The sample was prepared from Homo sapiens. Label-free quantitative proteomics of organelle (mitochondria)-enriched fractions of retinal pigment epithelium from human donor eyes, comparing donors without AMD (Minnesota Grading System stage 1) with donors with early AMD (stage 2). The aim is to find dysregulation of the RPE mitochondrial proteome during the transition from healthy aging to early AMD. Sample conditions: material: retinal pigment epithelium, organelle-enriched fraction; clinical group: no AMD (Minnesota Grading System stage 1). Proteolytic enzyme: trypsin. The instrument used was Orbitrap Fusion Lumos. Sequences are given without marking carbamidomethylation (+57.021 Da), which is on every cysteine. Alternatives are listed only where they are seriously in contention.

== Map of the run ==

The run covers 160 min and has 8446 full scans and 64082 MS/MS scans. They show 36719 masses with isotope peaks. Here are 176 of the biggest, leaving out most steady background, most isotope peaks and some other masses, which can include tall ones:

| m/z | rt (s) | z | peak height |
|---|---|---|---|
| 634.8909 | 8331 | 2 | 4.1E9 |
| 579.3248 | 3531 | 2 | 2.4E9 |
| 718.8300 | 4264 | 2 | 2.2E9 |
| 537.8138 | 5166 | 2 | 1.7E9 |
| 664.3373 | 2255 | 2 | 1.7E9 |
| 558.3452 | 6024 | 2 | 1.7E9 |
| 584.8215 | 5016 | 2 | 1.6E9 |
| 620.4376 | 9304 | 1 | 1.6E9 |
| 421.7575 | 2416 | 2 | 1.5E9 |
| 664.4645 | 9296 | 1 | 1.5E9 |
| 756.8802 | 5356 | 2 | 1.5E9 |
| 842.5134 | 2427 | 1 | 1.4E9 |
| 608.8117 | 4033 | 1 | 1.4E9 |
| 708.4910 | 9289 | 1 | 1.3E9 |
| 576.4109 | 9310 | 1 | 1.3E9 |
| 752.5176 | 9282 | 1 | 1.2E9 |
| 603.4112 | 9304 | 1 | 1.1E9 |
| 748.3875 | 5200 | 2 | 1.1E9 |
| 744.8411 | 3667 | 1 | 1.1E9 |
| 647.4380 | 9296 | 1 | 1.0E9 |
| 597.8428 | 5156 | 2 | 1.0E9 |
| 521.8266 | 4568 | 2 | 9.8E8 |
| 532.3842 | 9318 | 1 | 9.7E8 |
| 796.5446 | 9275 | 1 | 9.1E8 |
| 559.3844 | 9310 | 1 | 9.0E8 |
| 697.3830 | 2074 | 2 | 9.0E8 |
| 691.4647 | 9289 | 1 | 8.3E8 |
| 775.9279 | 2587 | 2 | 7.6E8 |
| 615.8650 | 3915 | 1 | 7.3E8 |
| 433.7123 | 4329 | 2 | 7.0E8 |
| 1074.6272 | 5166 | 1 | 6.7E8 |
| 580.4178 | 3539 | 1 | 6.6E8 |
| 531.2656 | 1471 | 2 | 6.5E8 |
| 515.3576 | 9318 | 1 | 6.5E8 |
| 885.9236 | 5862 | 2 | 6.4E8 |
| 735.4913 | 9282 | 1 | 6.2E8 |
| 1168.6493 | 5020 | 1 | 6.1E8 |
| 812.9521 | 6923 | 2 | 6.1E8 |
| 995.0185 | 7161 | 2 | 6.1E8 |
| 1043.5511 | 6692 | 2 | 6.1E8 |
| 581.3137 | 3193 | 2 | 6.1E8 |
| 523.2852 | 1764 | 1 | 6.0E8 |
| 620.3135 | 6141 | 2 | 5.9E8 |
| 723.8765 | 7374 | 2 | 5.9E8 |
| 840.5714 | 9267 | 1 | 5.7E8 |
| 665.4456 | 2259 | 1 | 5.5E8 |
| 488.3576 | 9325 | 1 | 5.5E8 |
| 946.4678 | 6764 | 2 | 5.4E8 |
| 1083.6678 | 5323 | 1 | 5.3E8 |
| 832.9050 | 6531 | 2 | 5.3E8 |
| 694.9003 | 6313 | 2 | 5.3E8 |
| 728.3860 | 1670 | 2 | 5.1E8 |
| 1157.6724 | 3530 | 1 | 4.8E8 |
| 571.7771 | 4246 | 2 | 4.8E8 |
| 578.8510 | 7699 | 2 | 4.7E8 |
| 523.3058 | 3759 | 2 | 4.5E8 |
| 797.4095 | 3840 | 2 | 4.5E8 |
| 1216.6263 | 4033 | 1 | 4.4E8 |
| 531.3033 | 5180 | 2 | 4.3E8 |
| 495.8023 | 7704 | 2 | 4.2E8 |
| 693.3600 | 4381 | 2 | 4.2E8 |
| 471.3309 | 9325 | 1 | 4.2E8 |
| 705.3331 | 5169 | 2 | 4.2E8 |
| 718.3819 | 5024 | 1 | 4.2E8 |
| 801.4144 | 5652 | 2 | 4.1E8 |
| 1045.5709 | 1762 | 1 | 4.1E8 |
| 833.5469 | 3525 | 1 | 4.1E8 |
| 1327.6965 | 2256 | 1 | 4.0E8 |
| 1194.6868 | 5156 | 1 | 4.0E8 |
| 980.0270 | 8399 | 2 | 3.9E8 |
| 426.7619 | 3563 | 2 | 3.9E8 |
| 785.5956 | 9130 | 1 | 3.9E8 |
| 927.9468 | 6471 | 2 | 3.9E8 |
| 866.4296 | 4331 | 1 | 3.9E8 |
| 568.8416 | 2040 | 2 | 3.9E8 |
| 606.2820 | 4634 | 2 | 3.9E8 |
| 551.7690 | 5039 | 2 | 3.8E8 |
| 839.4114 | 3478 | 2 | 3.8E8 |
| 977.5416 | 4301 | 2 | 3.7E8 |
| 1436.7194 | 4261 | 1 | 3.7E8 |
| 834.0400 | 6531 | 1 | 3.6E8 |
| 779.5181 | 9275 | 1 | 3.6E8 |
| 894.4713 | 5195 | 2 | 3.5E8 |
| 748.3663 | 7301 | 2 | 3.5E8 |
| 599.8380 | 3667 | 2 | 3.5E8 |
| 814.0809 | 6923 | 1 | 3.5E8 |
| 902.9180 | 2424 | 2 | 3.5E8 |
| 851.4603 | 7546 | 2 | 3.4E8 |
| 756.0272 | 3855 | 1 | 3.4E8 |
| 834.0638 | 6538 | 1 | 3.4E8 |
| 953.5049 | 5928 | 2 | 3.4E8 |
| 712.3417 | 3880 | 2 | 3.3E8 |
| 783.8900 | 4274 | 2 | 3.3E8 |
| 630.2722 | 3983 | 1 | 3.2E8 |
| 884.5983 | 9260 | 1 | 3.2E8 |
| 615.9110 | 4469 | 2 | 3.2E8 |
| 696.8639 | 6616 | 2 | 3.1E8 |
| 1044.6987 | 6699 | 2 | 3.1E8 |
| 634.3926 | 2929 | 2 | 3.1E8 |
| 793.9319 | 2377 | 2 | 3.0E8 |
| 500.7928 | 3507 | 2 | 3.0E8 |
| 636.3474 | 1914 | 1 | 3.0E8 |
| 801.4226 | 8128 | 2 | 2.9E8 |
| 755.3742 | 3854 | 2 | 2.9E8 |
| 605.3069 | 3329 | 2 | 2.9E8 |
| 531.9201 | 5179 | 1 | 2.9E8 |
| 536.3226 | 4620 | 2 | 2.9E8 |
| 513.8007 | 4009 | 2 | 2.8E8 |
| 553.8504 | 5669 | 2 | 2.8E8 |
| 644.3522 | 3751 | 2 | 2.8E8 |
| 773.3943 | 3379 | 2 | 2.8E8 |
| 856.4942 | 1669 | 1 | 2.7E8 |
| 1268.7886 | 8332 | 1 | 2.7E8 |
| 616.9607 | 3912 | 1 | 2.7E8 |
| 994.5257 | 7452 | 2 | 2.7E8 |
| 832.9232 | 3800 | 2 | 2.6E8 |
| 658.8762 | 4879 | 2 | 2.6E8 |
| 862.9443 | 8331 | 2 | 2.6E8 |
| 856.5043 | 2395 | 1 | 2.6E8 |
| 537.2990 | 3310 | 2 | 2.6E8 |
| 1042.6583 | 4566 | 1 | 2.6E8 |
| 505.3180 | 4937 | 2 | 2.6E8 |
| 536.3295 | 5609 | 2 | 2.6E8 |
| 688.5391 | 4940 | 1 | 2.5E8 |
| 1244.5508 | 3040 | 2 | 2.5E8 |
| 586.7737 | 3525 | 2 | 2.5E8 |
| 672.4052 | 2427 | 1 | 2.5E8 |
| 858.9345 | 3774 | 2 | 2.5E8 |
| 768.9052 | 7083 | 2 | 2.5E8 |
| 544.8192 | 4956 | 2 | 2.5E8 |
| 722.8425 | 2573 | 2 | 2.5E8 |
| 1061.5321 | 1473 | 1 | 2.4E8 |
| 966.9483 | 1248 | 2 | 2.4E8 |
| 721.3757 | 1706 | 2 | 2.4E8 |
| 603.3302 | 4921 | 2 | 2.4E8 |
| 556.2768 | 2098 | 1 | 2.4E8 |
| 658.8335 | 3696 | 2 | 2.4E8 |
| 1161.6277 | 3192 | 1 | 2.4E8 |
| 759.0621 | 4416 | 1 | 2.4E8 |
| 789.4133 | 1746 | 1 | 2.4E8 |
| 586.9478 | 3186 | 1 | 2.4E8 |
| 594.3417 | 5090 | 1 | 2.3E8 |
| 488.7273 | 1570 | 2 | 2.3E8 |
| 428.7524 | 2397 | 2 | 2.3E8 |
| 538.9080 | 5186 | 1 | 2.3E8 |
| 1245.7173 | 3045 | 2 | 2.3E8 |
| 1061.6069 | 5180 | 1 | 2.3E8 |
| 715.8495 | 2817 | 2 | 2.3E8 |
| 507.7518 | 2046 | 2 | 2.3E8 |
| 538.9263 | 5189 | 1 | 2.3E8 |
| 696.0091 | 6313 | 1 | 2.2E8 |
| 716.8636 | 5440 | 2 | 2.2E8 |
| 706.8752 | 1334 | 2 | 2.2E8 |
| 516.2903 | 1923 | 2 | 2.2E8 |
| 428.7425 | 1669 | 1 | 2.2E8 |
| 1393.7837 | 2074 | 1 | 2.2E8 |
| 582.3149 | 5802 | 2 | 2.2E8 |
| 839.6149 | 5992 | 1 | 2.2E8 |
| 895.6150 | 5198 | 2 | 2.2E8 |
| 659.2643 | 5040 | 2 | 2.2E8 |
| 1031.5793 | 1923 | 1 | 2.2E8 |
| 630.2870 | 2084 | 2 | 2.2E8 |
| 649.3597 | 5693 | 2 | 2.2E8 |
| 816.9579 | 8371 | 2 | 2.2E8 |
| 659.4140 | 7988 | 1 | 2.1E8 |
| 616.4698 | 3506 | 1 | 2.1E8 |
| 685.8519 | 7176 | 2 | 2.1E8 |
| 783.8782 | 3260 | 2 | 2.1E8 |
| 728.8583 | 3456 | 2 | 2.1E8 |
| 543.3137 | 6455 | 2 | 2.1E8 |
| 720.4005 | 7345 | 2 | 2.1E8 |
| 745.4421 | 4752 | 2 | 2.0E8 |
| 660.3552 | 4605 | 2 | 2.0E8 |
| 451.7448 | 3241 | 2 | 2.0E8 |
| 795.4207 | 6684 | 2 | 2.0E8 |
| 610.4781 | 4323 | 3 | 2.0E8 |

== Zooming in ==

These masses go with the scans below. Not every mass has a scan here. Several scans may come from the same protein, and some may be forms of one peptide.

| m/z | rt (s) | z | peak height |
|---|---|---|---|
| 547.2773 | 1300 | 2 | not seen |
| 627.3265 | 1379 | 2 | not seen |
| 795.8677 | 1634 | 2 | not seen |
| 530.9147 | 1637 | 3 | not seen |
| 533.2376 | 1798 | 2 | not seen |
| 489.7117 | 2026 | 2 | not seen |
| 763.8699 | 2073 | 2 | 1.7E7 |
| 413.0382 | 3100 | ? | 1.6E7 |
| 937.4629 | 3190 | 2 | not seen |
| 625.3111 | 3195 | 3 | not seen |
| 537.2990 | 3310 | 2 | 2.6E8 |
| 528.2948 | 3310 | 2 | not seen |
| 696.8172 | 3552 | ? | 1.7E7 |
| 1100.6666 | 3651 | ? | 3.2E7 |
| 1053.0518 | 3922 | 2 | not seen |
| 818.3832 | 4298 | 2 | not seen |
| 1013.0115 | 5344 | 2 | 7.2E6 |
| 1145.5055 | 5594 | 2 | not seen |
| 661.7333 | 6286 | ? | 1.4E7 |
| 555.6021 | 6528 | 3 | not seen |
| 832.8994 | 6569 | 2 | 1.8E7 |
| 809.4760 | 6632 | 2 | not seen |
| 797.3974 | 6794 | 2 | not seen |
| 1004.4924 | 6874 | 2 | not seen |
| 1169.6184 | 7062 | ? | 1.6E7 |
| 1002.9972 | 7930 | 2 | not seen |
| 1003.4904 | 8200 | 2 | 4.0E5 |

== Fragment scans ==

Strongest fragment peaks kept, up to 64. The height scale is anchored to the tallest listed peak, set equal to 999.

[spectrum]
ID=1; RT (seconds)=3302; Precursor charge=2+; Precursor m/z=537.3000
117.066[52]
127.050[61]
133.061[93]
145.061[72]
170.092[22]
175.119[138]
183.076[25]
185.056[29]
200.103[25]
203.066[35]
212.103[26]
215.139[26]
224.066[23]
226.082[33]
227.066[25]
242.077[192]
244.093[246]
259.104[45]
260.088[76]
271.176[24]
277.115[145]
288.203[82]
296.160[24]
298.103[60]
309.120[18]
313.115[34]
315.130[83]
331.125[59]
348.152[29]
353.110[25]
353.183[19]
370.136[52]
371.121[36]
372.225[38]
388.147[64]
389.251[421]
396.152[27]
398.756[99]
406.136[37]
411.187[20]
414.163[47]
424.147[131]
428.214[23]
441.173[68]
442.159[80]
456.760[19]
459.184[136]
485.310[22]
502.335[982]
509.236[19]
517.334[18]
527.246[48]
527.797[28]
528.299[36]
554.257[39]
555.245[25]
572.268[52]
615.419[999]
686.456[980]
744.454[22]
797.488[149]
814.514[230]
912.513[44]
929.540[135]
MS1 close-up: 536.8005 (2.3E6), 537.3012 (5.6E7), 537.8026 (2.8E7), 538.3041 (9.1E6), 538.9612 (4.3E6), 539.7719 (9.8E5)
Shortlist: {"GSDQAIITLR": 0.99}
From: Basigin (BSG, P35613)
Peak identities: 615.419 [y5+]; 502.335 [y4+]; 686.456 [y6+]; 389.251 [y3+]; 244.093 [internal-DQ]; 814.514 [y7+]; 242.077 [b3-H2O+]; 797.488 [y7-NH3+]; 175.119 [y1+]; 459.184 [b5+]; 929.540 [y8+]; 398.756 [y7-H2O++]; 315.130 [internal-DQA]; 288.203 [y2+]; 442.159 [b5-NH3+]; 260.088 [b3+]; 145.061 [b2+]; 441.173 [b5-H2O+]; 388.147 [b4+]; 127.050 [b2-H2O+]; 331.125 [internal-SDQ]; 117.066 [a2+]; 572.268 [b6+]; 370.136 [b4-H2O+]; 912.513 [y8-NH3+]; 554.257 [b6-H2O+]; 372.225 [y3-NH3+]; 371.121 [b4-NH3+]; 528.299 [prec-H2O++]; 203.066 [internal-SD]; 313.115 [internal-SDQ-H2O]; 185.056 [internal-SD-H2O]; 215.139 [internal-IT]; 200.103 [internal-QA]; 555.245 [b6-NH3+]; 271.176 [y2-NH3+]; 428.214 [internal-DQAI]; 485.310 [y4-NH3+]; 456.760 [y8-NH3++]

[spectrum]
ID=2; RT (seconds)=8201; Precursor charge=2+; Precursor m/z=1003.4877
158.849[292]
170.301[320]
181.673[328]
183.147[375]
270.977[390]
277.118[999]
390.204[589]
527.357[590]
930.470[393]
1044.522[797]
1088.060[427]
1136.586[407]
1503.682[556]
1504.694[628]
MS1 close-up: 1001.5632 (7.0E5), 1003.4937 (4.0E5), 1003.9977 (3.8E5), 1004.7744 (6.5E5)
Shortlist: {"FELLGCELNGCAN[+0.9840]PLGLK": 0.85}
From: Lactadherin (MFGE8, Q08431)
Peak identities: 277.118 [b2+]; 1044.522 [y10+]; 1504.694 [y14+ isotope]; 527.357 [y5+]; 390.204 [b3+]; 1503.682 [y14+]; 930.470 [y9+]

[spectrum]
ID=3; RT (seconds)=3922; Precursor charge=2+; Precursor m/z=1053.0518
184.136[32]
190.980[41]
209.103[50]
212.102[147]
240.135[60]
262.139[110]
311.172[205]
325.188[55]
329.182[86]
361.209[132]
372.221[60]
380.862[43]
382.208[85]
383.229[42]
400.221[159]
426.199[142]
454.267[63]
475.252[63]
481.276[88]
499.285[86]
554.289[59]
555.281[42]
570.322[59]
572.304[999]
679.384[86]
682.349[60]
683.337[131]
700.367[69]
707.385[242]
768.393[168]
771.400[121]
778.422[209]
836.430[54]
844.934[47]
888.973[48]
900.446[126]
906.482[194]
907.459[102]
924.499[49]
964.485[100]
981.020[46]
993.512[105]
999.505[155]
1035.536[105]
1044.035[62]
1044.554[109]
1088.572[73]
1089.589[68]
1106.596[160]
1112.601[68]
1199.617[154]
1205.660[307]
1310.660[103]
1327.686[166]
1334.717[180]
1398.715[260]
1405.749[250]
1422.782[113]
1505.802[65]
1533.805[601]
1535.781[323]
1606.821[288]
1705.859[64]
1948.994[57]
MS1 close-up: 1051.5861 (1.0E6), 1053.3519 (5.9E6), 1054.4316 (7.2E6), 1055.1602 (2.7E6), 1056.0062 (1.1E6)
Shortlist: {"GSLAAVAHAQSLVEAQPNVDK": 0.99}
From: 2-oxoglutarate dehydrogenase complex component E1 (OGDH, Q02218)
Peak identities: 572.304 [y5+]; 1533.805 [b16+]; 1535.781 [y14+]; 1205.660 [b13+]; 1606.821 [y15+]; 1398.715 [y13+]; 1405.749 [b15+]; 707.385 [b8+]; 778.422 [b9+]; 311.172 [b4-H2O+]; 906.482 [b10+]; 1334.717 [b14+]; 768.393 [y14++]; 1327.686 [y12+]; 1106.596 [b12+]; 400.221 [b5+]; 999.505 [y9+]; 1199.617 [y11+]; 212.102 [internal-PN]; 426.199 [internal-EAQP]; 361.209 [y3+]; 683.337 [y6-NH3+]; 900.446 [y8+]; 771.400 [y7+]; 262.139 [y2+]; 1044.554 [prec-NH3++]; 993.512 [b11+]; 1310.660 [y12-NH3+]; 481.276 [b6-H2O+]; 499.285 [b6+]; 329.182 [b4+]; 382.208 [b5-H2O+]; 1088.572 [b12-H2O+]; 700.367 [y6+]; 1112.601 [y10+]; 1089.589 [b12-NH3+]; 1505.802 [a16+]; 1705.859 [y16+]; 475.252 [y4+]; 1044.035 [prec-H2O++]; 682.349 [y6-H2O+]; 240.135 [b3-H2O+]; 570.322 [b7+]; 554.289 [y5-H2O+]; 209.103 [internal-AH]; 924.499 [y18++]; 888.973 [y17++]; 844.934 [y16-NH3++]; 981.020 [y19++]; 555.281 [y5-NH3+]

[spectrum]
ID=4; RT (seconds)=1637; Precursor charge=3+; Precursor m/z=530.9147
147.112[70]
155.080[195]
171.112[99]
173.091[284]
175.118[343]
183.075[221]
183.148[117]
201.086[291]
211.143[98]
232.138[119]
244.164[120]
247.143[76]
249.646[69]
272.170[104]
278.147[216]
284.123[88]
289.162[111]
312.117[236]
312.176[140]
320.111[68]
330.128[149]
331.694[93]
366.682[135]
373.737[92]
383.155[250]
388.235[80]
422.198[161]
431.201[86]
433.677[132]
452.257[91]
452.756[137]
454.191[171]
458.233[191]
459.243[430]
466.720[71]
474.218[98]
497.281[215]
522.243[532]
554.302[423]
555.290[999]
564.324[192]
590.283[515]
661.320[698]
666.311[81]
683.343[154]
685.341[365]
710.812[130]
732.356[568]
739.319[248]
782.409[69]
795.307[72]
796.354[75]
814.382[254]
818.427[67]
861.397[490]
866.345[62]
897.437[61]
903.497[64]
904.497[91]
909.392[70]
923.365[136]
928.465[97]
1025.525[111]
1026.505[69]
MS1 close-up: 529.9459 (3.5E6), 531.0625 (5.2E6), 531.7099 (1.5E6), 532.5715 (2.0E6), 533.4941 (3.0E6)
Shortlist: {"IGPECHDVQPPEGR": 0.99}
From: Pleckstrin homology domain-containing family B member 1 (PLEKHB1, Q9UF11)
Peak identities: 555.290 [y5+]; 175.118 [y1+]; 739.319 [y13++]; 278.147 [y5++]; 458.233 [y4+]; 683.343 [y6+]; 710.812 [y12++]; 232.138 [y2+]; 171.112 [b2+]; 284.123 [internal-GPE]; 666.311 [y6-NH3+]; 782.409 [y7+]; 897.437 [y8+]
Probably mixed in: KVQHAPLEMGPQPR/3 at m/z 529.95, with 272.170 [y2+]; 497.281 [y4+]; 554.302 [y5+]; 564.324 [b5+]; 685.341 [y6+]; 814.382 [y7+]; 903.497 [b8+]

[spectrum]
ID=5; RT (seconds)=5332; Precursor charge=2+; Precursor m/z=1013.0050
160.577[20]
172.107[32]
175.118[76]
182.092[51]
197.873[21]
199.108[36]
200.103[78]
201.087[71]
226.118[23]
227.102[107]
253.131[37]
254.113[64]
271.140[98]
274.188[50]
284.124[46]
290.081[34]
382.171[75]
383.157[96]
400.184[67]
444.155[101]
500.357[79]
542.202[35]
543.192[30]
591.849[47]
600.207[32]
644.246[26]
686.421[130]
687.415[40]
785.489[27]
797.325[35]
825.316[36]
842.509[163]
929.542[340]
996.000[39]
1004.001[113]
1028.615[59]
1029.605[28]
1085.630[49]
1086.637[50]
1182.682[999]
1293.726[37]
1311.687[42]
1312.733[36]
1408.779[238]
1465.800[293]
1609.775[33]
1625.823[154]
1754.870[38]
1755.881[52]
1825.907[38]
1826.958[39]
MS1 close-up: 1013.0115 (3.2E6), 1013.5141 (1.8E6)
Shortlist: {"QAAECGPEPGVSGVGELIVR": 0.99}
From: Retinol dehydrogenase 14 (RDH14, Q9HBH5)
Peak identities: 1182.682 [y12+]; 929.542 [y9+]; 1465.800 [y15+]; 1408.779 [y14+]; 842.509 [y8+]; 1625.823 [y16+]; 686.421 [y6+]; 1004.001 [prec-H2O++]; 227.102 [internal-PE]; 444.155 [internal-ECGP]; 271.140 [b3+]; 383.157 [b4-NH3+]; 500.357 [y4+]; 200.103 [b2+]; 175.118 [y1+]; 382.171 [b4-H2O+]; 201.087 [internal-AE]; 400.184 [b4+]; 254.113 [b3-NH3+]; 1028.615 [y10+]; 1755.881 [y17+ isotope]; 182.092 [b2-H2O+]; 274.188 [y2+]; 1086.637 [y11+ isotope]; 1085.630 [y11+]; 591.849 [y12++]; 284.124 [internal-GPE]; 1825.907 [y18+]; 1754.870 [y17+]; 253.131 [b3-H2O+]; 1293.726 [y13-H2O+]; 199.108 [internal-PE-CO]; 825.316 [b8-H2O+]; 542.202 [b5-H2O+]; 290.081 [internal-EC]; 172.107 [a2+]; 600.207 [b6-NH3+]; 543.192 [b5-NH3+]; 785.489 [y7+]

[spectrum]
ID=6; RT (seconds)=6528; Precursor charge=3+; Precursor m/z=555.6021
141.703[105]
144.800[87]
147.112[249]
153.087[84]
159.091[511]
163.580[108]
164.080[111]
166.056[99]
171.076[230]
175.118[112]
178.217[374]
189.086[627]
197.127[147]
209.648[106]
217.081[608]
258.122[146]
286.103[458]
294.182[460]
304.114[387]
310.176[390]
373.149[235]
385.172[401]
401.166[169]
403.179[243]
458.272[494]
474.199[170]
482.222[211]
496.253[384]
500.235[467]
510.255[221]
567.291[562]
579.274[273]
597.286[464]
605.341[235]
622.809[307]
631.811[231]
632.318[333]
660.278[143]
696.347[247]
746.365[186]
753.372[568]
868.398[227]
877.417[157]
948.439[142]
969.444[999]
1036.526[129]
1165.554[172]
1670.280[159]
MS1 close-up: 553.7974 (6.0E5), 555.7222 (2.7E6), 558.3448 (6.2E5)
Shortlist: {"SESVPPVTDWAWYK": 0.99}
From: Basigin (BSG, P35613)
Peak identities: 969.444 [y7+]; 189.086 [a2+]; 217.081 [b2+]; 753.372 [y5+]; 567.291 [y4+]; 159.091 [imm. W]; 500.235 [b5+]; 597.286 [b6+]; 294.182 [internal-VPP]; 286.103 [b3-H2O+]; 385.172 [b4-H2O+]; 310.176 [y2+]; 304.114 [b3+]; 496.253 [y3+]; 632.318 [y10++ isotope]; 622.809 [y10-H2O++]; 579.274 [b6-H2O+]; 147.112 [y1+]; 696.347 [b7+]; 403.179 [b4+]; 373.149 [internal-DWA]; 631.811 [y10++]; 868.398 [y6+]; 510.255 [internal-PPVTD]; 482.222 [b5-H2O+]; 1165.554 [y9+]; 474.199 [internal-TDWA]; 197.127 [internal-VP]; 258.122 [internal-WA]

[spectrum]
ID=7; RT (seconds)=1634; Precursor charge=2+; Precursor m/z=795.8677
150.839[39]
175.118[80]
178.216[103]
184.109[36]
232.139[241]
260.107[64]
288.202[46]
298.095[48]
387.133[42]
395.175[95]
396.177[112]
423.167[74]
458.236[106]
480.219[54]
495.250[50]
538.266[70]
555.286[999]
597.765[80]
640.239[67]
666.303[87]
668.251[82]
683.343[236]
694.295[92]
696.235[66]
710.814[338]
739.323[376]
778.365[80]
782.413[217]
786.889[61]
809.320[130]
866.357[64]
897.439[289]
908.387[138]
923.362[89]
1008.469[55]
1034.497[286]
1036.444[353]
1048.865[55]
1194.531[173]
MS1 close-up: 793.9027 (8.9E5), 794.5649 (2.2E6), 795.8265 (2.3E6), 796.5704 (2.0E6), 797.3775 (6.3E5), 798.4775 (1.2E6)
Same neutral mass as scan 4, in a different charge state and at about the same time. Recurring here: that scan's y2+, y4+, y5+, y6+, y7+, y8+, y12++ and y13++.
Shortlist: {"IGPECHDVQPPEGR": 0.99}
From: Pleckstrin homology domain-containing family B member 1 (PLEKHB1, Q9UF11)
Peak identities: 555.286 [y5+]; 739.323 [y13++]; 1036.444 [b9+]; 710.814 [y12++]; 897.439 [y8+]; 1034.497 [y9+]; 232.139 [y2+]; 683.343 [y6+]; 782.413 [y7+]; 1194.531 [y10+]; 908.387 [b8+]; 809.320 [b7+]; 458.236 [y4+]; 694.295 [b6+]; 666.303 [a6+]; 175.118 [y1+]; 597.765 [y10++]; 480.219 [internal-HDVQ]; 298.095 [internal-CH]; 387.133 [internal-PEC]

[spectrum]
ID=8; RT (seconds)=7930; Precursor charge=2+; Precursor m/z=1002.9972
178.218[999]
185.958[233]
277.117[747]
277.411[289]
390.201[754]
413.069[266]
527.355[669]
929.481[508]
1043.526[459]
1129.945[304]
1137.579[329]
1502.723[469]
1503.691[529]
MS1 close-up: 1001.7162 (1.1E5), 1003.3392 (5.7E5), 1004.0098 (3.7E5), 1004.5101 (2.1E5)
Against scan 2, this peptide measures about 0.98 Da lighter. Recurring here: scan 2's b2+, b3+ and y5+. Moved by the same mass: that scan's y9+ to 929.481, y10+ to 1043.526.
Shortlist: {"FELLGCELNGCANPLGLK": 0.90}
From: Lactadherin (MFGE8, Q08431)
Peak identities: 390.201 [b3+]; 277.117 [b2+]; 527.355 [y5+]; 929.481 [y9+]; 1043.526 [y10+]

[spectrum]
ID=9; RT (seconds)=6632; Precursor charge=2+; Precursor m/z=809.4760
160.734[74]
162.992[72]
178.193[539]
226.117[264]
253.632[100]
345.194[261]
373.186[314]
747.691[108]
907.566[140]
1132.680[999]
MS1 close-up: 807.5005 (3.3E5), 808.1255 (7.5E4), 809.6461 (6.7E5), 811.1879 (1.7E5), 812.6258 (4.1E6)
Shortlist: {"PGAFIPGAPVQPVVLR": 0.90}
From: Lysophosphatidylcholine acyltransferase 1 (LPCAT1, Q8NF37)
Peak identities: 1132.680 [y11+]; 373.186 [b4+]; 226.117 [b3+]; 345.194 [a4+]; 907.566 [y8+]

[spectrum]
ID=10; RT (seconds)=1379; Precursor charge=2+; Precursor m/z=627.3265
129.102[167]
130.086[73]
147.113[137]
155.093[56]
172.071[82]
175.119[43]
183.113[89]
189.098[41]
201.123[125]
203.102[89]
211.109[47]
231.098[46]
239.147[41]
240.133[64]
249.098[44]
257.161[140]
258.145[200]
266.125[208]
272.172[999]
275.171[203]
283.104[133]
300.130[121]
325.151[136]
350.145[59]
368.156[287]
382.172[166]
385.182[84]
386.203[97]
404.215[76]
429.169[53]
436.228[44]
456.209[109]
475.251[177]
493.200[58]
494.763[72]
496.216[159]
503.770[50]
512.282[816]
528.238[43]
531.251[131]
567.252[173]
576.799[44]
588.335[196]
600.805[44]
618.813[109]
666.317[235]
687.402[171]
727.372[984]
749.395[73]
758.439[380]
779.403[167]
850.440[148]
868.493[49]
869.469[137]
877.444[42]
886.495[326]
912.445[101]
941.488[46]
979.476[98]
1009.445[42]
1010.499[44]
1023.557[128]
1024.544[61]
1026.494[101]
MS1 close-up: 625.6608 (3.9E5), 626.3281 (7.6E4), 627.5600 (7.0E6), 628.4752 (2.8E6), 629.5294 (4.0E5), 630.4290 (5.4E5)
Shortlist: {"TEHQAVLAEQK": 0.99}
From: ATP-binding cassette sub-family C member 5 (ABCC5, O15440)
Peak identities: 512.282 [y9++]; 758.439 [y7+]; 886.495 [y8+]; 368.156 [b3+]; 666.317 [b6+]; 266.125 [internal-HQ]; 275.171 [y2+]; 258.145 [y2-NH3+]; 588.335 [y5+]; 475.251 [y4+]; 567.252 [b5+]; 687.402 [y6+]; 129.102 [y1-H2O+]; 779.403 [b7+]; 496.216 [b4+]; 850.440 [b8+]; 257.161 [y2-H2O+]; 869.469 [y8-NH3+]; 147.113 [y1+]; 325.151 [b6-NH3++]; 1023.557 [y9+]; 618.813 [prec-NH3++]; 979.476 [b9+]; 386.203 [y3-H2O+]; 203.102 [a2+]; 404.215 [y3+]; 130.086 [y1-NH3+]; 350.145 [b3-H2O+]; 503.770 [y9-NH3++]; 868.493 [y8-H2O+]; 231.098 [b2+]; 576.799 [y10++]; 436.228 [internal-HQAV]

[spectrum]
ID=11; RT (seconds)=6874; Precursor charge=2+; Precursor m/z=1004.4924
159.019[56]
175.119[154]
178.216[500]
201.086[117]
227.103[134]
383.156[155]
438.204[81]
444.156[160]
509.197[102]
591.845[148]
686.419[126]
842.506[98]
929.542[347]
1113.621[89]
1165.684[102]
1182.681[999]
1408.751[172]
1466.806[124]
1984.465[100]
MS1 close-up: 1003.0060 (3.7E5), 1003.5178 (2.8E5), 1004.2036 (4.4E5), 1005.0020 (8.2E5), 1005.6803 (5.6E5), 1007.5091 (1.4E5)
Compared with scan 5, the neutral mass is about 17.03 Da lighter. Shared peaks include scan 5's y1+, y6+, y8+, y9+, y12+ and y12++. Moved by the same mass: that scan's b4+ to 383.156.
Shortlist: {"[-17.0265]-QAAECGPEPGVSGVGELIVR": 0.90}
From: Retinol dehydrogenase 14 (RDH14, Q9HBH5)
Peak identities: 1182.681 [y12+]; 929.542 [y9+]; 444.156 [internal-ECGP]; 383.156 [b4+]; 175.119 [y1+]; 591.845 [y12++]; 227.103 [internal-PE]; 686.419 [y6+]; 201.086 [internal-AE]; 842.506 [y8+]

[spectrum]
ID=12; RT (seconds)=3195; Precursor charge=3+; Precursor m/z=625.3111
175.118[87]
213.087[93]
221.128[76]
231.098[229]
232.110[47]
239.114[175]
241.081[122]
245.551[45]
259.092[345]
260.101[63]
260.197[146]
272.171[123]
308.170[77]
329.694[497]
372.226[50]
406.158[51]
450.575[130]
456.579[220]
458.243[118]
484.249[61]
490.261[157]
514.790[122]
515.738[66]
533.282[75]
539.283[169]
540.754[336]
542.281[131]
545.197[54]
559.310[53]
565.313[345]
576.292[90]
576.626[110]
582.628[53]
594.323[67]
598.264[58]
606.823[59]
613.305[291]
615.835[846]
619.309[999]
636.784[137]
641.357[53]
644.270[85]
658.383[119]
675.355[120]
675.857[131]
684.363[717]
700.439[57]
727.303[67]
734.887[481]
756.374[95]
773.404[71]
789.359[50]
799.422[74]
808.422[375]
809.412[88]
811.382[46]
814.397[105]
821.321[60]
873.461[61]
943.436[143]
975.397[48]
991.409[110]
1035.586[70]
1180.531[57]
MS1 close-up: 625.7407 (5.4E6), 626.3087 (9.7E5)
Shortlist: {"EEFTHTTLAADVMRPR": 0.99}
From: H(+)/Cl(-) exchange transporter 3 (CLCN3, P51790)
Peak identities: 619.309 [prec-H2O+++]; 615.835 [y11++]; 684.363 [y12++]; 329.694 [y5++]; 734.887 [y13++]; 808.422 [y14++]; 259.092 [b2+]; 565.313 [y10++]; 231.098 [a2+]; 239.114 [internal-TH]; 539.283 [y14+++]; 490.261 [y13+++]; 675.857 [y12-NH3++]; 542.281 [y4-NH3+]; 272.171 [y2+]; 241.081 [b2-H2O+]; 514.790 [y9++]; 675.355 [y12-H2O++]; 658.383 [y5+]; 458.243 [y8++]; 756.374 [y6-NH3+]; 175.118 [y1+]; 644.270 [b5+]; 799.422 [y14-H2O++]; 773.404 [y6+]; 727.303 [b6-H2O+]; 515.738 [b9++]; 606.823 [y11-H2O++]; 559.310 [y4+]; 641.357 [y5-NH3+]; 406.158 [b3+]
Probably mixed in: GIHEYDFEIK/2 at m/z 625.80, with 260.197 [y2+]; 308.170 [b3+]; 814.397 [y6+]; 943.436 [y7+]; 991.409 [b8+]

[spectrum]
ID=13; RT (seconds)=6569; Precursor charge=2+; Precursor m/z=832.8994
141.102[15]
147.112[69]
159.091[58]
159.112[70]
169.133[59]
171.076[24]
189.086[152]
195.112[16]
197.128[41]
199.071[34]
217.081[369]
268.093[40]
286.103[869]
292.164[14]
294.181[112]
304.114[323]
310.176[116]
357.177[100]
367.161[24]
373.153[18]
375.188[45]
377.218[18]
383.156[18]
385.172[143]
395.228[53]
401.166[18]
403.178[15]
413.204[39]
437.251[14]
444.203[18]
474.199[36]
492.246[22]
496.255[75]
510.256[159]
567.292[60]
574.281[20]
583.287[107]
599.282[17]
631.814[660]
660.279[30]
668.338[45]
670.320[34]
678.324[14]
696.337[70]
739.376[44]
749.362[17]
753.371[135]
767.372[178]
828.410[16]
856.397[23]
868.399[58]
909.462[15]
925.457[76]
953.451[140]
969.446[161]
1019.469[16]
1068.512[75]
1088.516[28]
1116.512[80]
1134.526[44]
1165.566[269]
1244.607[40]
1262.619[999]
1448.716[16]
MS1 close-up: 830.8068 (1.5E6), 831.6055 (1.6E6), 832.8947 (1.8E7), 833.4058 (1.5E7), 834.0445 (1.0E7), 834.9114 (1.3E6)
The same neutral mass as scan 6, at another charge. Recurring here: scan 6's y2+, y3+, y4+, y5+, y6+, y7+, y9+ and y10++.
Shortlist: {"SESVPPVTDWAWYK": 0.99}
From: Basigin (BSG, P35613)
Peak identities: 1262.619 [y10+]; 286.103 [b3-H2O+]; 631.814 [y10++]; 217.081 [b2+]; 304.114 [b3+]; 1165.566 [y9+]; 969.446 [y7+]; 510.256 [internal-PPVTD]; 189.086 [a2+]; 385.172 [b4-H2O+]; 753.371 [y5+]; 310.176 [y2+]; 294.181 [internal-VPP]; 583.287 [y9++]; 496.255 [y3+]; 1068.512 [y8+]; 696.337 [internal-PPVTDW]; 147.112 [y1+]; 567.292 [y4+]; 169.133 [internal-VP-CO]; 159.091 [imm. W]; 868.399 [y6+]; 395.228 [internal-PPVT]; 375.188 [a4+]; 197.128 [internal-VP]; 1244.607 [y10-H2O+]; 413.204 [internal-ESVP]; 474.199 [internal-TDWA]; 670.320 [internal-PVTDWA]; 199.071 [b2-H2O+]; 574.281 [y9-H2O++]; 373.153 [internal-DWA]; 444.203 [internal-WAW]; 599.282 [internal-PVTDW]; 195.112 [internal-PP]; 1448.716 [y12+]; 403.178 [b4+]; 292.164 [y2-H2O+]

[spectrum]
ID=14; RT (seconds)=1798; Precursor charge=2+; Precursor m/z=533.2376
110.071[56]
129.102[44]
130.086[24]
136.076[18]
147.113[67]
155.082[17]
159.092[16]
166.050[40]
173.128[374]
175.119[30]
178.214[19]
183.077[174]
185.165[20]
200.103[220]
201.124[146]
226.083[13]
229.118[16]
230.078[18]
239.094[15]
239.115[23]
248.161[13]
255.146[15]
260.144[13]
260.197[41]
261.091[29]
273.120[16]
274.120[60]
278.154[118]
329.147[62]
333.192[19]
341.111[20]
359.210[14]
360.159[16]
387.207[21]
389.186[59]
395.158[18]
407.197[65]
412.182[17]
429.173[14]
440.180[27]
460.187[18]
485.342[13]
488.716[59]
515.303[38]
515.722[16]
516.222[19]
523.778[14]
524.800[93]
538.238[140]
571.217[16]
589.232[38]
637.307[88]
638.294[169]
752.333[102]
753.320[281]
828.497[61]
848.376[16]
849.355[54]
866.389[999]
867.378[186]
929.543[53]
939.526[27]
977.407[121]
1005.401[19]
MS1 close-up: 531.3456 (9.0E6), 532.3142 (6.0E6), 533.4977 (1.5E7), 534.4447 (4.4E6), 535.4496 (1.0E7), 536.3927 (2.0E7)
Shortlist: {"AQNDVMEMK": 0.99}
From: B-cell receptor-associated protein 29 (BCAP29, Q9UHQ4)
Peak identities: 200.103 [b2+]; 183.077 [b2-NH3+]; 538.238 [y4+]; 977.407 [y8-NH3+]; 278.154 [y2+]; 752.333 [y6+]; 637.307 [y5+]; 147.113 [y1+]; 407.197 [y3+]; 329.147 [internal-NDV]; 488.716 [y8-H2O++]; 389.186 [y3-H2O+]; 849.355 [y7-NH3+]; 129.102 [y1-H2O+]; 261.091 [internal-ME]; 130.086 [y1-NH3+]; 230.078 [internal-ND]; 460.187 [internal-NDVM]; 360.159 [internal-VME]; 429.173 [b4+]; 260.144 [y2-H2O+]

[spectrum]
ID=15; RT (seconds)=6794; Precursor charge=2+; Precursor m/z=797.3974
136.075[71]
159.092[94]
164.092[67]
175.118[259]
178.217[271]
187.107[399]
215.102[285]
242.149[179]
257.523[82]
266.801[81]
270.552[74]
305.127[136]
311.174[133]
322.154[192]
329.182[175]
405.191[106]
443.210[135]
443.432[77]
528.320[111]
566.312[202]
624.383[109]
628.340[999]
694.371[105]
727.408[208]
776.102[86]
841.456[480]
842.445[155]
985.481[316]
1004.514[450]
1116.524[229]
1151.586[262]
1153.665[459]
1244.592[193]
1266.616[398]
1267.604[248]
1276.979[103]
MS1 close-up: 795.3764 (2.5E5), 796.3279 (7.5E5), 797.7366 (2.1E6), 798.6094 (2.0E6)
Shortlist: {"DVLDFYNVPIQDR": 0.99}
From: Large ribosomal subunit protein mL50 (MRPL50, Q8N5N7)
Peak identities: 628.340 [y5+]; 841.456 [y7+]; 1004.514 [y8+]; 187.107 [a2+]; 1266.616 [y10+]; 215.102 [b2+]; 1151.586 [y9+]; 175.118 [y1+]; 727.408 [y6+]; 242.149 [internal-IQ]; 443.210 [b4+]; 311.174 [internal-NVP]; 136.075 [imm. Y]

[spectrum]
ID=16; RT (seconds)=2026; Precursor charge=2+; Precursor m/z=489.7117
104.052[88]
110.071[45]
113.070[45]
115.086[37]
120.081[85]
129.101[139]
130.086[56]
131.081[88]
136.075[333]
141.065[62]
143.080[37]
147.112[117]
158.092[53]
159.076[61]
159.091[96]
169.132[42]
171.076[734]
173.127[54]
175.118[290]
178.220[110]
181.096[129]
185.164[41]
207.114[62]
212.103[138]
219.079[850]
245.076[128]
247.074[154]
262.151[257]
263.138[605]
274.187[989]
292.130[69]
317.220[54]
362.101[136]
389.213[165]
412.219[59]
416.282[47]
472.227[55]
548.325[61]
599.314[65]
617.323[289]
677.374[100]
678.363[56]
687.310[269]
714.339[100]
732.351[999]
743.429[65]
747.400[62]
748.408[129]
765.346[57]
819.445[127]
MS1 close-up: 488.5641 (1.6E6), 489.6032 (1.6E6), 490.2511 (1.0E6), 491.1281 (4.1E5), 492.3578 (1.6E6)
Shortlist: {"DMDEVDVR": 0.99}
From: ATP-binding cassette sub-family C member 5 (ABCC5, O15440)
Peak identities: 732.351 [y6+]; 274.187 [y2+]; 219.079 [a2+]; 175.118 [y1+]; 617.323 [y5+]; 389.213 [y3+]; 247.074 [b2+]; 362.101 [b3+]; 245.076 [internal-DE]; 714.339 [y6-H2O+]; 104.052 [imm. M]; 599.314 [y5-H2O+]; 158.092 [y1-NH3+]

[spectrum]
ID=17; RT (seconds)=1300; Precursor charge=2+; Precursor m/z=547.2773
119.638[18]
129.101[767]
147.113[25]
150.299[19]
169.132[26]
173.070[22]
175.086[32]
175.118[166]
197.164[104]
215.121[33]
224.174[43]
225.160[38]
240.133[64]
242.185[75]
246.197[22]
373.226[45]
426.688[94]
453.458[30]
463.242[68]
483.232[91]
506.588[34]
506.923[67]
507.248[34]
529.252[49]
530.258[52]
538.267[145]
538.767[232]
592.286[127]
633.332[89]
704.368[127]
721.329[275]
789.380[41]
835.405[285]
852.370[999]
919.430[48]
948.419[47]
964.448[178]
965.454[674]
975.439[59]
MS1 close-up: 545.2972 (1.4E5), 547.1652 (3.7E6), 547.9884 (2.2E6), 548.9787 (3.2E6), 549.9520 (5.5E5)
Shortlist: {"KLMEECKR": 0.99}
From: Vesicle-associated membrane protein-associated protein A (VAPA, Q9P0L0)
Peak identities: 852.370 [y6+]; 965.454 [y7+]; 721.329 [y5+]; 538.767 [prec-NH3++]; 175.118 [y1+]; 538.267 [prec-H2O++]; 592.286 [y4+]; 426.688 [y6++]; 483.232 [y7++]; 242.185 [b2+]; 463.242 [y3+]; 919.430 [b7+]; 948.419 [y7-NH3+]; 373.226 [b3+]; 224.174 [b2-H2O+]; 225.160 [b2-NH3+]
Probably mixed in: KEMASGVNTR/2 at m/z 546.78, with 633.332 [y6+]; 704.368 [y7+]; 835.405 [y8+]; 964.448 [y9+]

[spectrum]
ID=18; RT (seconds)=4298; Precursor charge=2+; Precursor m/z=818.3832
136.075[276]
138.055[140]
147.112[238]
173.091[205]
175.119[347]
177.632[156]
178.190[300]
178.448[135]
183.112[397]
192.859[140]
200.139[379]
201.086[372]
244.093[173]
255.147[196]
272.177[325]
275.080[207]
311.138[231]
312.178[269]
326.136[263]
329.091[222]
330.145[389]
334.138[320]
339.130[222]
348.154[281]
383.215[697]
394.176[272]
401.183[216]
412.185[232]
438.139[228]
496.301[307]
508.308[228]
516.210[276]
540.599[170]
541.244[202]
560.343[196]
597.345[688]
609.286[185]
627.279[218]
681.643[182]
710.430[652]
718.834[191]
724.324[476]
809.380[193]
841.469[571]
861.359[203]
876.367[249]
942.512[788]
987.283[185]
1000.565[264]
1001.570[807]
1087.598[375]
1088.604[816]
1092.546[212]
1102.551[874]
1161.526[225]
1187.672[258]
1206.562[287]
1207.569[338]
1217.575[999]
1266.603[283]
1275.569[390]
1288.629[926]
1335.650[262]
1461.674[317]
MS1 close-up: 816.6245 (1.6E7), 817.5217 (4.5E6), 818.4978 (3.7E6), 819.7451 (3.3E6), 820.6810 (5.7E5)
Shortlist: {"EAFADCTMLTIAHR": 0.99}
From: ATP-binding cassette sub-family C member 5 (ABCC5, O15440)
Peak identities: 1217.575 [y10+]; 1288.629 [y11+]; 1102.551 [y9+]; 942.512 [y8+]; 383.215 [y3+]; 597.345 [y5+]; 710.430 [y6+]; 841.469 [y7+]; 330.145 [b3-H2O+]; 201.086 [b2+]; 175.119 [y1+]; 334.138 [internal-FAD]; 496.301 [y4+]; 348.154 [b3+]; 516.210 [b5-H2O+]; 312.178 [y2+]; 401.183 [b4-H2O+]; 173.091 [a2+]; 809.380 [prec-H2O++]; 609.286 [y10++]

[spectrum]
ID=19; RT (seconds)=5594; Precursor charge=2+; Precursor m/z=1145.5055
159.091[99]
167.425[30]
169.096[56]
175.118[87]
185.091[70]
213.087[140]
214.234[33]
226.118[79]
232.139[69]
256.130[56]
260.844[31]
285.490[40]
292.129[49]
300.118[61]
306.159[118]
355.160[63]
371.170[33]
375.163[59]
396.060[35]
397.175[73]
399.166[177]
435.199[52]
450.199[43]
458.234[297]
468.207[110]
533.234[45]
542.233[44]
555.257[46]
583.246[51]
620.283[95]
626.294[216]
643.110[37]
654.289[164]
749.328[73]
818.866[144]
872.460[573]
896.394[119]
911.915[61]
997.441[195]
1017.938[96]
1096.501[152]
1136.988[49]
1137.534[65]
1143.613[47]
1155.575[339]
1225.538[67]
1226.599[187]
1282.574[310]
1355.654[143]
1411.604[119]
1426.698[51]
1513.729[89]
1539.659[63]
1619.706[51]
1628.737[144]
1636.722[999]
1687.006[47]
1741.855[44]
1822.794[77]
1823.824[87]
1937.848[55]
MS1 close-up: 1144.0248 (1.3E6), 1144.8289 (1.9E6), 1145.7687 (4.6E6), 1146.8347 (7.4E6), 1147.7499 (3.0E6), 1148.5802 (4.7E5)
Shortlist: {"APSPDWPQEGEVTFENAEMR": 0.99}
From: ATP-binding cassette sub-family C member 5 (ABCC5, O15440)
Peak identities: 1636.722 [y14+]; 1282.574 [y11+]; 626.294 [a6+]; 997.441 [y8+]; 399.166 [internal-PDW]; 654.289 [b6+]; 1096.501 [y9+]; 818.866 [y14++]; 213.087 [internal-PD]; 896.394 [y7+]; 1411.604 [y12+]; 306.159 [y2+]; 468.207 [b5+]; 159.091 [imm. W]; 1017.938 [y17++]; 620.283 [y5+]; 175.118 [y1+]; 226.118 [internal-PQ]; 1822.794 [y15+]; 749.328 [y6+]; 185.091 [internal-PS]; 1225.538 [y10+]; 355.160 [internal-PQE]; 1539.659 [y13+]; 300.118 [internal-SPD]; 911.915 [y15++]; 256.130 [b3+]; 169.096 [b2+]; 1937.848 [y16+]; 435.199 [y3+]; 1619.706 [y14-NH3+]; 583.246 [internal-PSPDW]; 1136.988 [prec-NH3++]; 450.199 [b5-H2O+]

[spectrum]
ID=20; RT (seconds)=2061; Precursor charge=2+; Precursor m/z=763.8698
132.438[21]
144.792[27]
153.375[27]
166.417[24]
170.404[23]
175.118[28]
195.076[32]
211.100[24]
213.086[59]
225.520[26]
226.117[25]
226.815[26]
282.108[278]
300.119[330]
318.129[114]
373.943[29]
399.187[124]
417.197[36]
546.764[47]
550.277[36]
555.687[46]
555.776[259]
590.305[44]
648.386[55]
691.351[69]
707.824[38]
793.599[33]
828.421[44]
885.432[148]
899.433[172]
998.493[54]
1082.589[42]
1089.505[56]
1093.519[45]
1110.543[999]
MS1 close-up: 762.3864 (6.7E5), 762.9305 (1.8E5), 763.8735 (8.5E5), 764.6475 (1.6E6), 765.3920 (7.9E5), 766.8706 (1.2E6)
Shortlist: {"[+42.0106]-STSVPQGHTWTQR": 0.99}
From: Cytochrome c oxidase assembly factor 4 homolog, mitochondrial (COA4, Q9NYJ1)
Peak identities: 1110.543 [y9+]; 300.119 [b3-H2O+]; 555.776 [y9++]; 885.432 [y7+]; 399.187 [b4-H2O+]; 318.129 [b3+]; 691.351 [y5+]; 213.086 [b2-H2O+]; 546.764 [y9-H2O++]; 1093.519 [y9-NH3+]; 590.305 [y4+]; 417.197 [b4+]; 175.118 [y1+]; 226.117 [internal-PQ]

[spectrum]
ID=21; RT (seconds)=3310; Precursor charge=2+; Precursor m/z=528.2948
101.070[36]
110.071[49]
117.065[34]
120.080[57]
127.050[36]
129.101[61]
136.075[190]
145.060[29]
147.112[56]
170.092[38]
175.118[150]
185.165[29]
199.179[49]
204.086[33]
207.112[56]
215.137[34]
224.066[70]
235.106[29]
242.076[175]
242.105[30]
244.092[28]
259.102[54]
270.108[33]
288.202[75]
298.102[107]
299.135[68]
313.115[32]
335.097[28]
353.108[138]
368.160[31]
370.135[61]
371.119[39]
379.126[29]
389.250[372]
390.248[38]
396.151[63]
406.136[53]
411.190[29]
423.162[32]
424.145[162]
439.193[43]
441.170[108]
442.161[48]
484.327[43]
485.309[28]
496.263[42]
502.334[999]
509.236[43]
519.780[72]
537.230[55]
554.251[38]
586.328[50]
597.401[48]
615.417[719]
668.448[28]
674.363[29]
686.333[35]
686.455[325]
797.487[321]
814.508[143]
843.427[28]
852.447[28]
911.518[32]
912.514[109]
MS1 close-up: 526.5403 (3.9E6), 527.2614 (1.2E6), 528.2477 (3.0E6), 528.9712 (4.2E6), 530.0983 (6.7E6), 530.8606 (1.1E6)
Compared with scan 1, the neutral mass is about 18.01 Da lighter. Recurring here: that scan's b2+, y1+, y2+, y3+, y4+, y5+, y6+ and y7+. Shifted by that mass: scan 1's b3+ to 242.076, b4+ to 370.135, b5+ to 441.170, b6+ to 554.251, y8+ to 911.518.
Shortlist: {"GSD[-18.0106]QAIITLR": 0.75, "GS[-18.0106]DQAIITLR": 0.15}
Too few site-determining ions to place the modification firmly.
From: Basigin (BSG, P35613)
Peak identities for the first candidate: 502.334 [y4+]; 615.417 [y5+]; 389.250 [y3+]; 686.455 [y6+]; 797.487 [y7-NH3+]; 242.076 [b3+]; 424.145 [b5-NH3+]; 175.118 [y1+]; 814.508 [y7+]; 353.108 [b4-NH3+]; 441.170 [b5+]; 288.202 [y2+]; 519.780 [prec-NH3++]; 224.066 [b3-H2O+]; 370.135 [b4+]; 537.230 [b6-NH3+]; 597.401 [y5-H2O+]; 484.327 [y4-H2O+]; 554.251 [b6+]; 127.050 [b2-H2O+]; 101.070 [imm. Q]; 215.137 [internal-IT]; 117.065 [a2+]; 313.115 [internal-SD[-18.0106]Q]; 911.518 [y8+]; 423.162 [b5-H2O+]; 145.060 [b2+]; 485.309 [y4-NH3+]; 668.448 [y6-H2O+]

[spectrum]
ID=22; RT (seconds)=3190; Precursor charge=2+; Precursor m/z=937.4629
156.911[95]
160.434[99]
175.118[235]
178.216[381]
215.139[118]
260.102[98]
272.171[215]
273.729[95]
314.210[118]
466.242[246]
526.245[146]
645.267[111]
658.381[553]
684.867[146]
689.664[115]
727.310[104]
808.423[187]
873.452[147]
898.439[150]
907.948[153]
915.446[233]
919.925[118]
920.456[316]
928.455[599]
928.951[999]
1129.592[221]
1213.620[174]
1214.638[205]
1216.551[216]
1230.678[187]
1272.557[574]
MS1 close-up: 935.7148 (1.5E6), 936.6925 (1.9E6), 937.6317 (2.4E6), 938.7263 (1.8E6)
The same neutral mass as scan 12, at another charge and at about the same time. Shared peaks include scan 12's y1+, y2+, y5+ and y14++.
Shortlist: {"EEFTHTTLAADVMRPR": 0.90}
From: H(+)/Cl(-) exchange transporter 3 (CLCN3, P51790)
Peak identities: 928.951 [prec-NH3++]; 928.455 [prec-H2O++]; 658.381 [y5+]; 175.118 [y1+]; 1129.592 [y10+]; 1216.551 [b11+]; 272.171 [y2+]; 808.423 [y14++]; 1230.678 [y11+]; 1213.620 [y11-NH3+]; 898.439 [y8-NH3+]; 215.139 [internal-TL]; 727.310 [b6-H2O+]

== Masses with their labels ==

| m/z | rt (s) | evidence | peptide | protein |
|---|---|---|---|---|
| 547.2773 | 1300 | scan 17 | KLMEECKR | VAPA |
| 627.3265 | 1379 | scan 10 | TEHQAVLAEQK | ABCC5 |
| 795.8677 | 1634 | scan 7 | IGPECHDVQPPEGR | PLEKHB1 |
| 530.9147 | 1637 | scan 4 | IGPECHDVQPPEGR | PLEKHB1 |
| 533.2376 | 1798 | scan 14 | AQNDVMEMK | BCAP29 |
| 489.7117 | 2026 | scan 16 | DMDEVDVR | ABCC5 |
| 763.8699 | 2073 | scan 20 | [+42.0106]-STSVPQGHTWTQR | COA4 |
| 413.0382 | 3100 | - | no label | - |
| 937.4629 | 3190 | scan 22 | EEFTHTTLAADVMRPR | CLCN3 |
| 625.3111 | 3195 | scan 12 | EEFTHTTLAADVMRPR | CLCN3 |
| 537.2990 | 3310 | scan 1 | GSDQAIITLR | BSG |
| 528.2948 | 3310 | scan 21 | GSD[-18.0106]QAIITLR (site uncertain) | BSG |
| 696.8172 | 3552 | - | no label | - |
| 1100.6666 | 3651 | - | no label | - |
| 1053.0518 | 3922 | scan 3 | GSLAAVAHAQSLVEAQPNVDK | OGDH |
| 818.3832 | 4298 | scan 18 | EAFADCTMLTIAHR | ABCC5 |
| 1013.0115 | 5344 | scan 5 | QAAECGPEPGVSGVGELIVR | RDH14 |
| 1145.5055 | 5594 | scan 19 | APSPDWPQEGEVTFENAEMR | ABCC5 |
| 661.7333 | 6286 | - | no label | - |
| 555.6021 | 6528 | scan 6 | SESVPPVTDWAWYK | BSG |
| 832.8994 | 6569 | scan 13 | SESVPPVTDWAWYK | BSG |
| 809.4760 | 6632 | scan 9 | PGAFIPGAPVQPVVLR | LPCAT1 |
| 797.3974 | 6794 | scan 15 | DVLDFYNVPIQDR | MRPL50 |
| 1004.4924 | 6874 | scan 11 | [-17.0265]-QAAECGPEPGVSGVGELIVR | RDH14 |
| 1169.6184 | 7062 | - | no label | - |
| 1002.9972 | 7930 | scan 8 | FELLGCELNGCANPLGLK | MFGE8 |
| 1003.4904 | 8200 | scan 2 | FELLGCELNGCAN[+0.9840]PLGLK | MFGE8 |

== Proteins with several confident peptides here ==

- Scans 1, 6, 13 and 21: 2 peptides of Basigin (BSG, P35613). These scans cover residues 244-257 and 308-317 of its 385 residues.
- Scans 10, 16, 18 and 19: 4 peptides of ATP-binding cassette sub-family C member 5 (ABCC5, O15440). These scans cover residues 536-546, 978-985, 1182-1201 and 1374-1387 of its 1437 residues.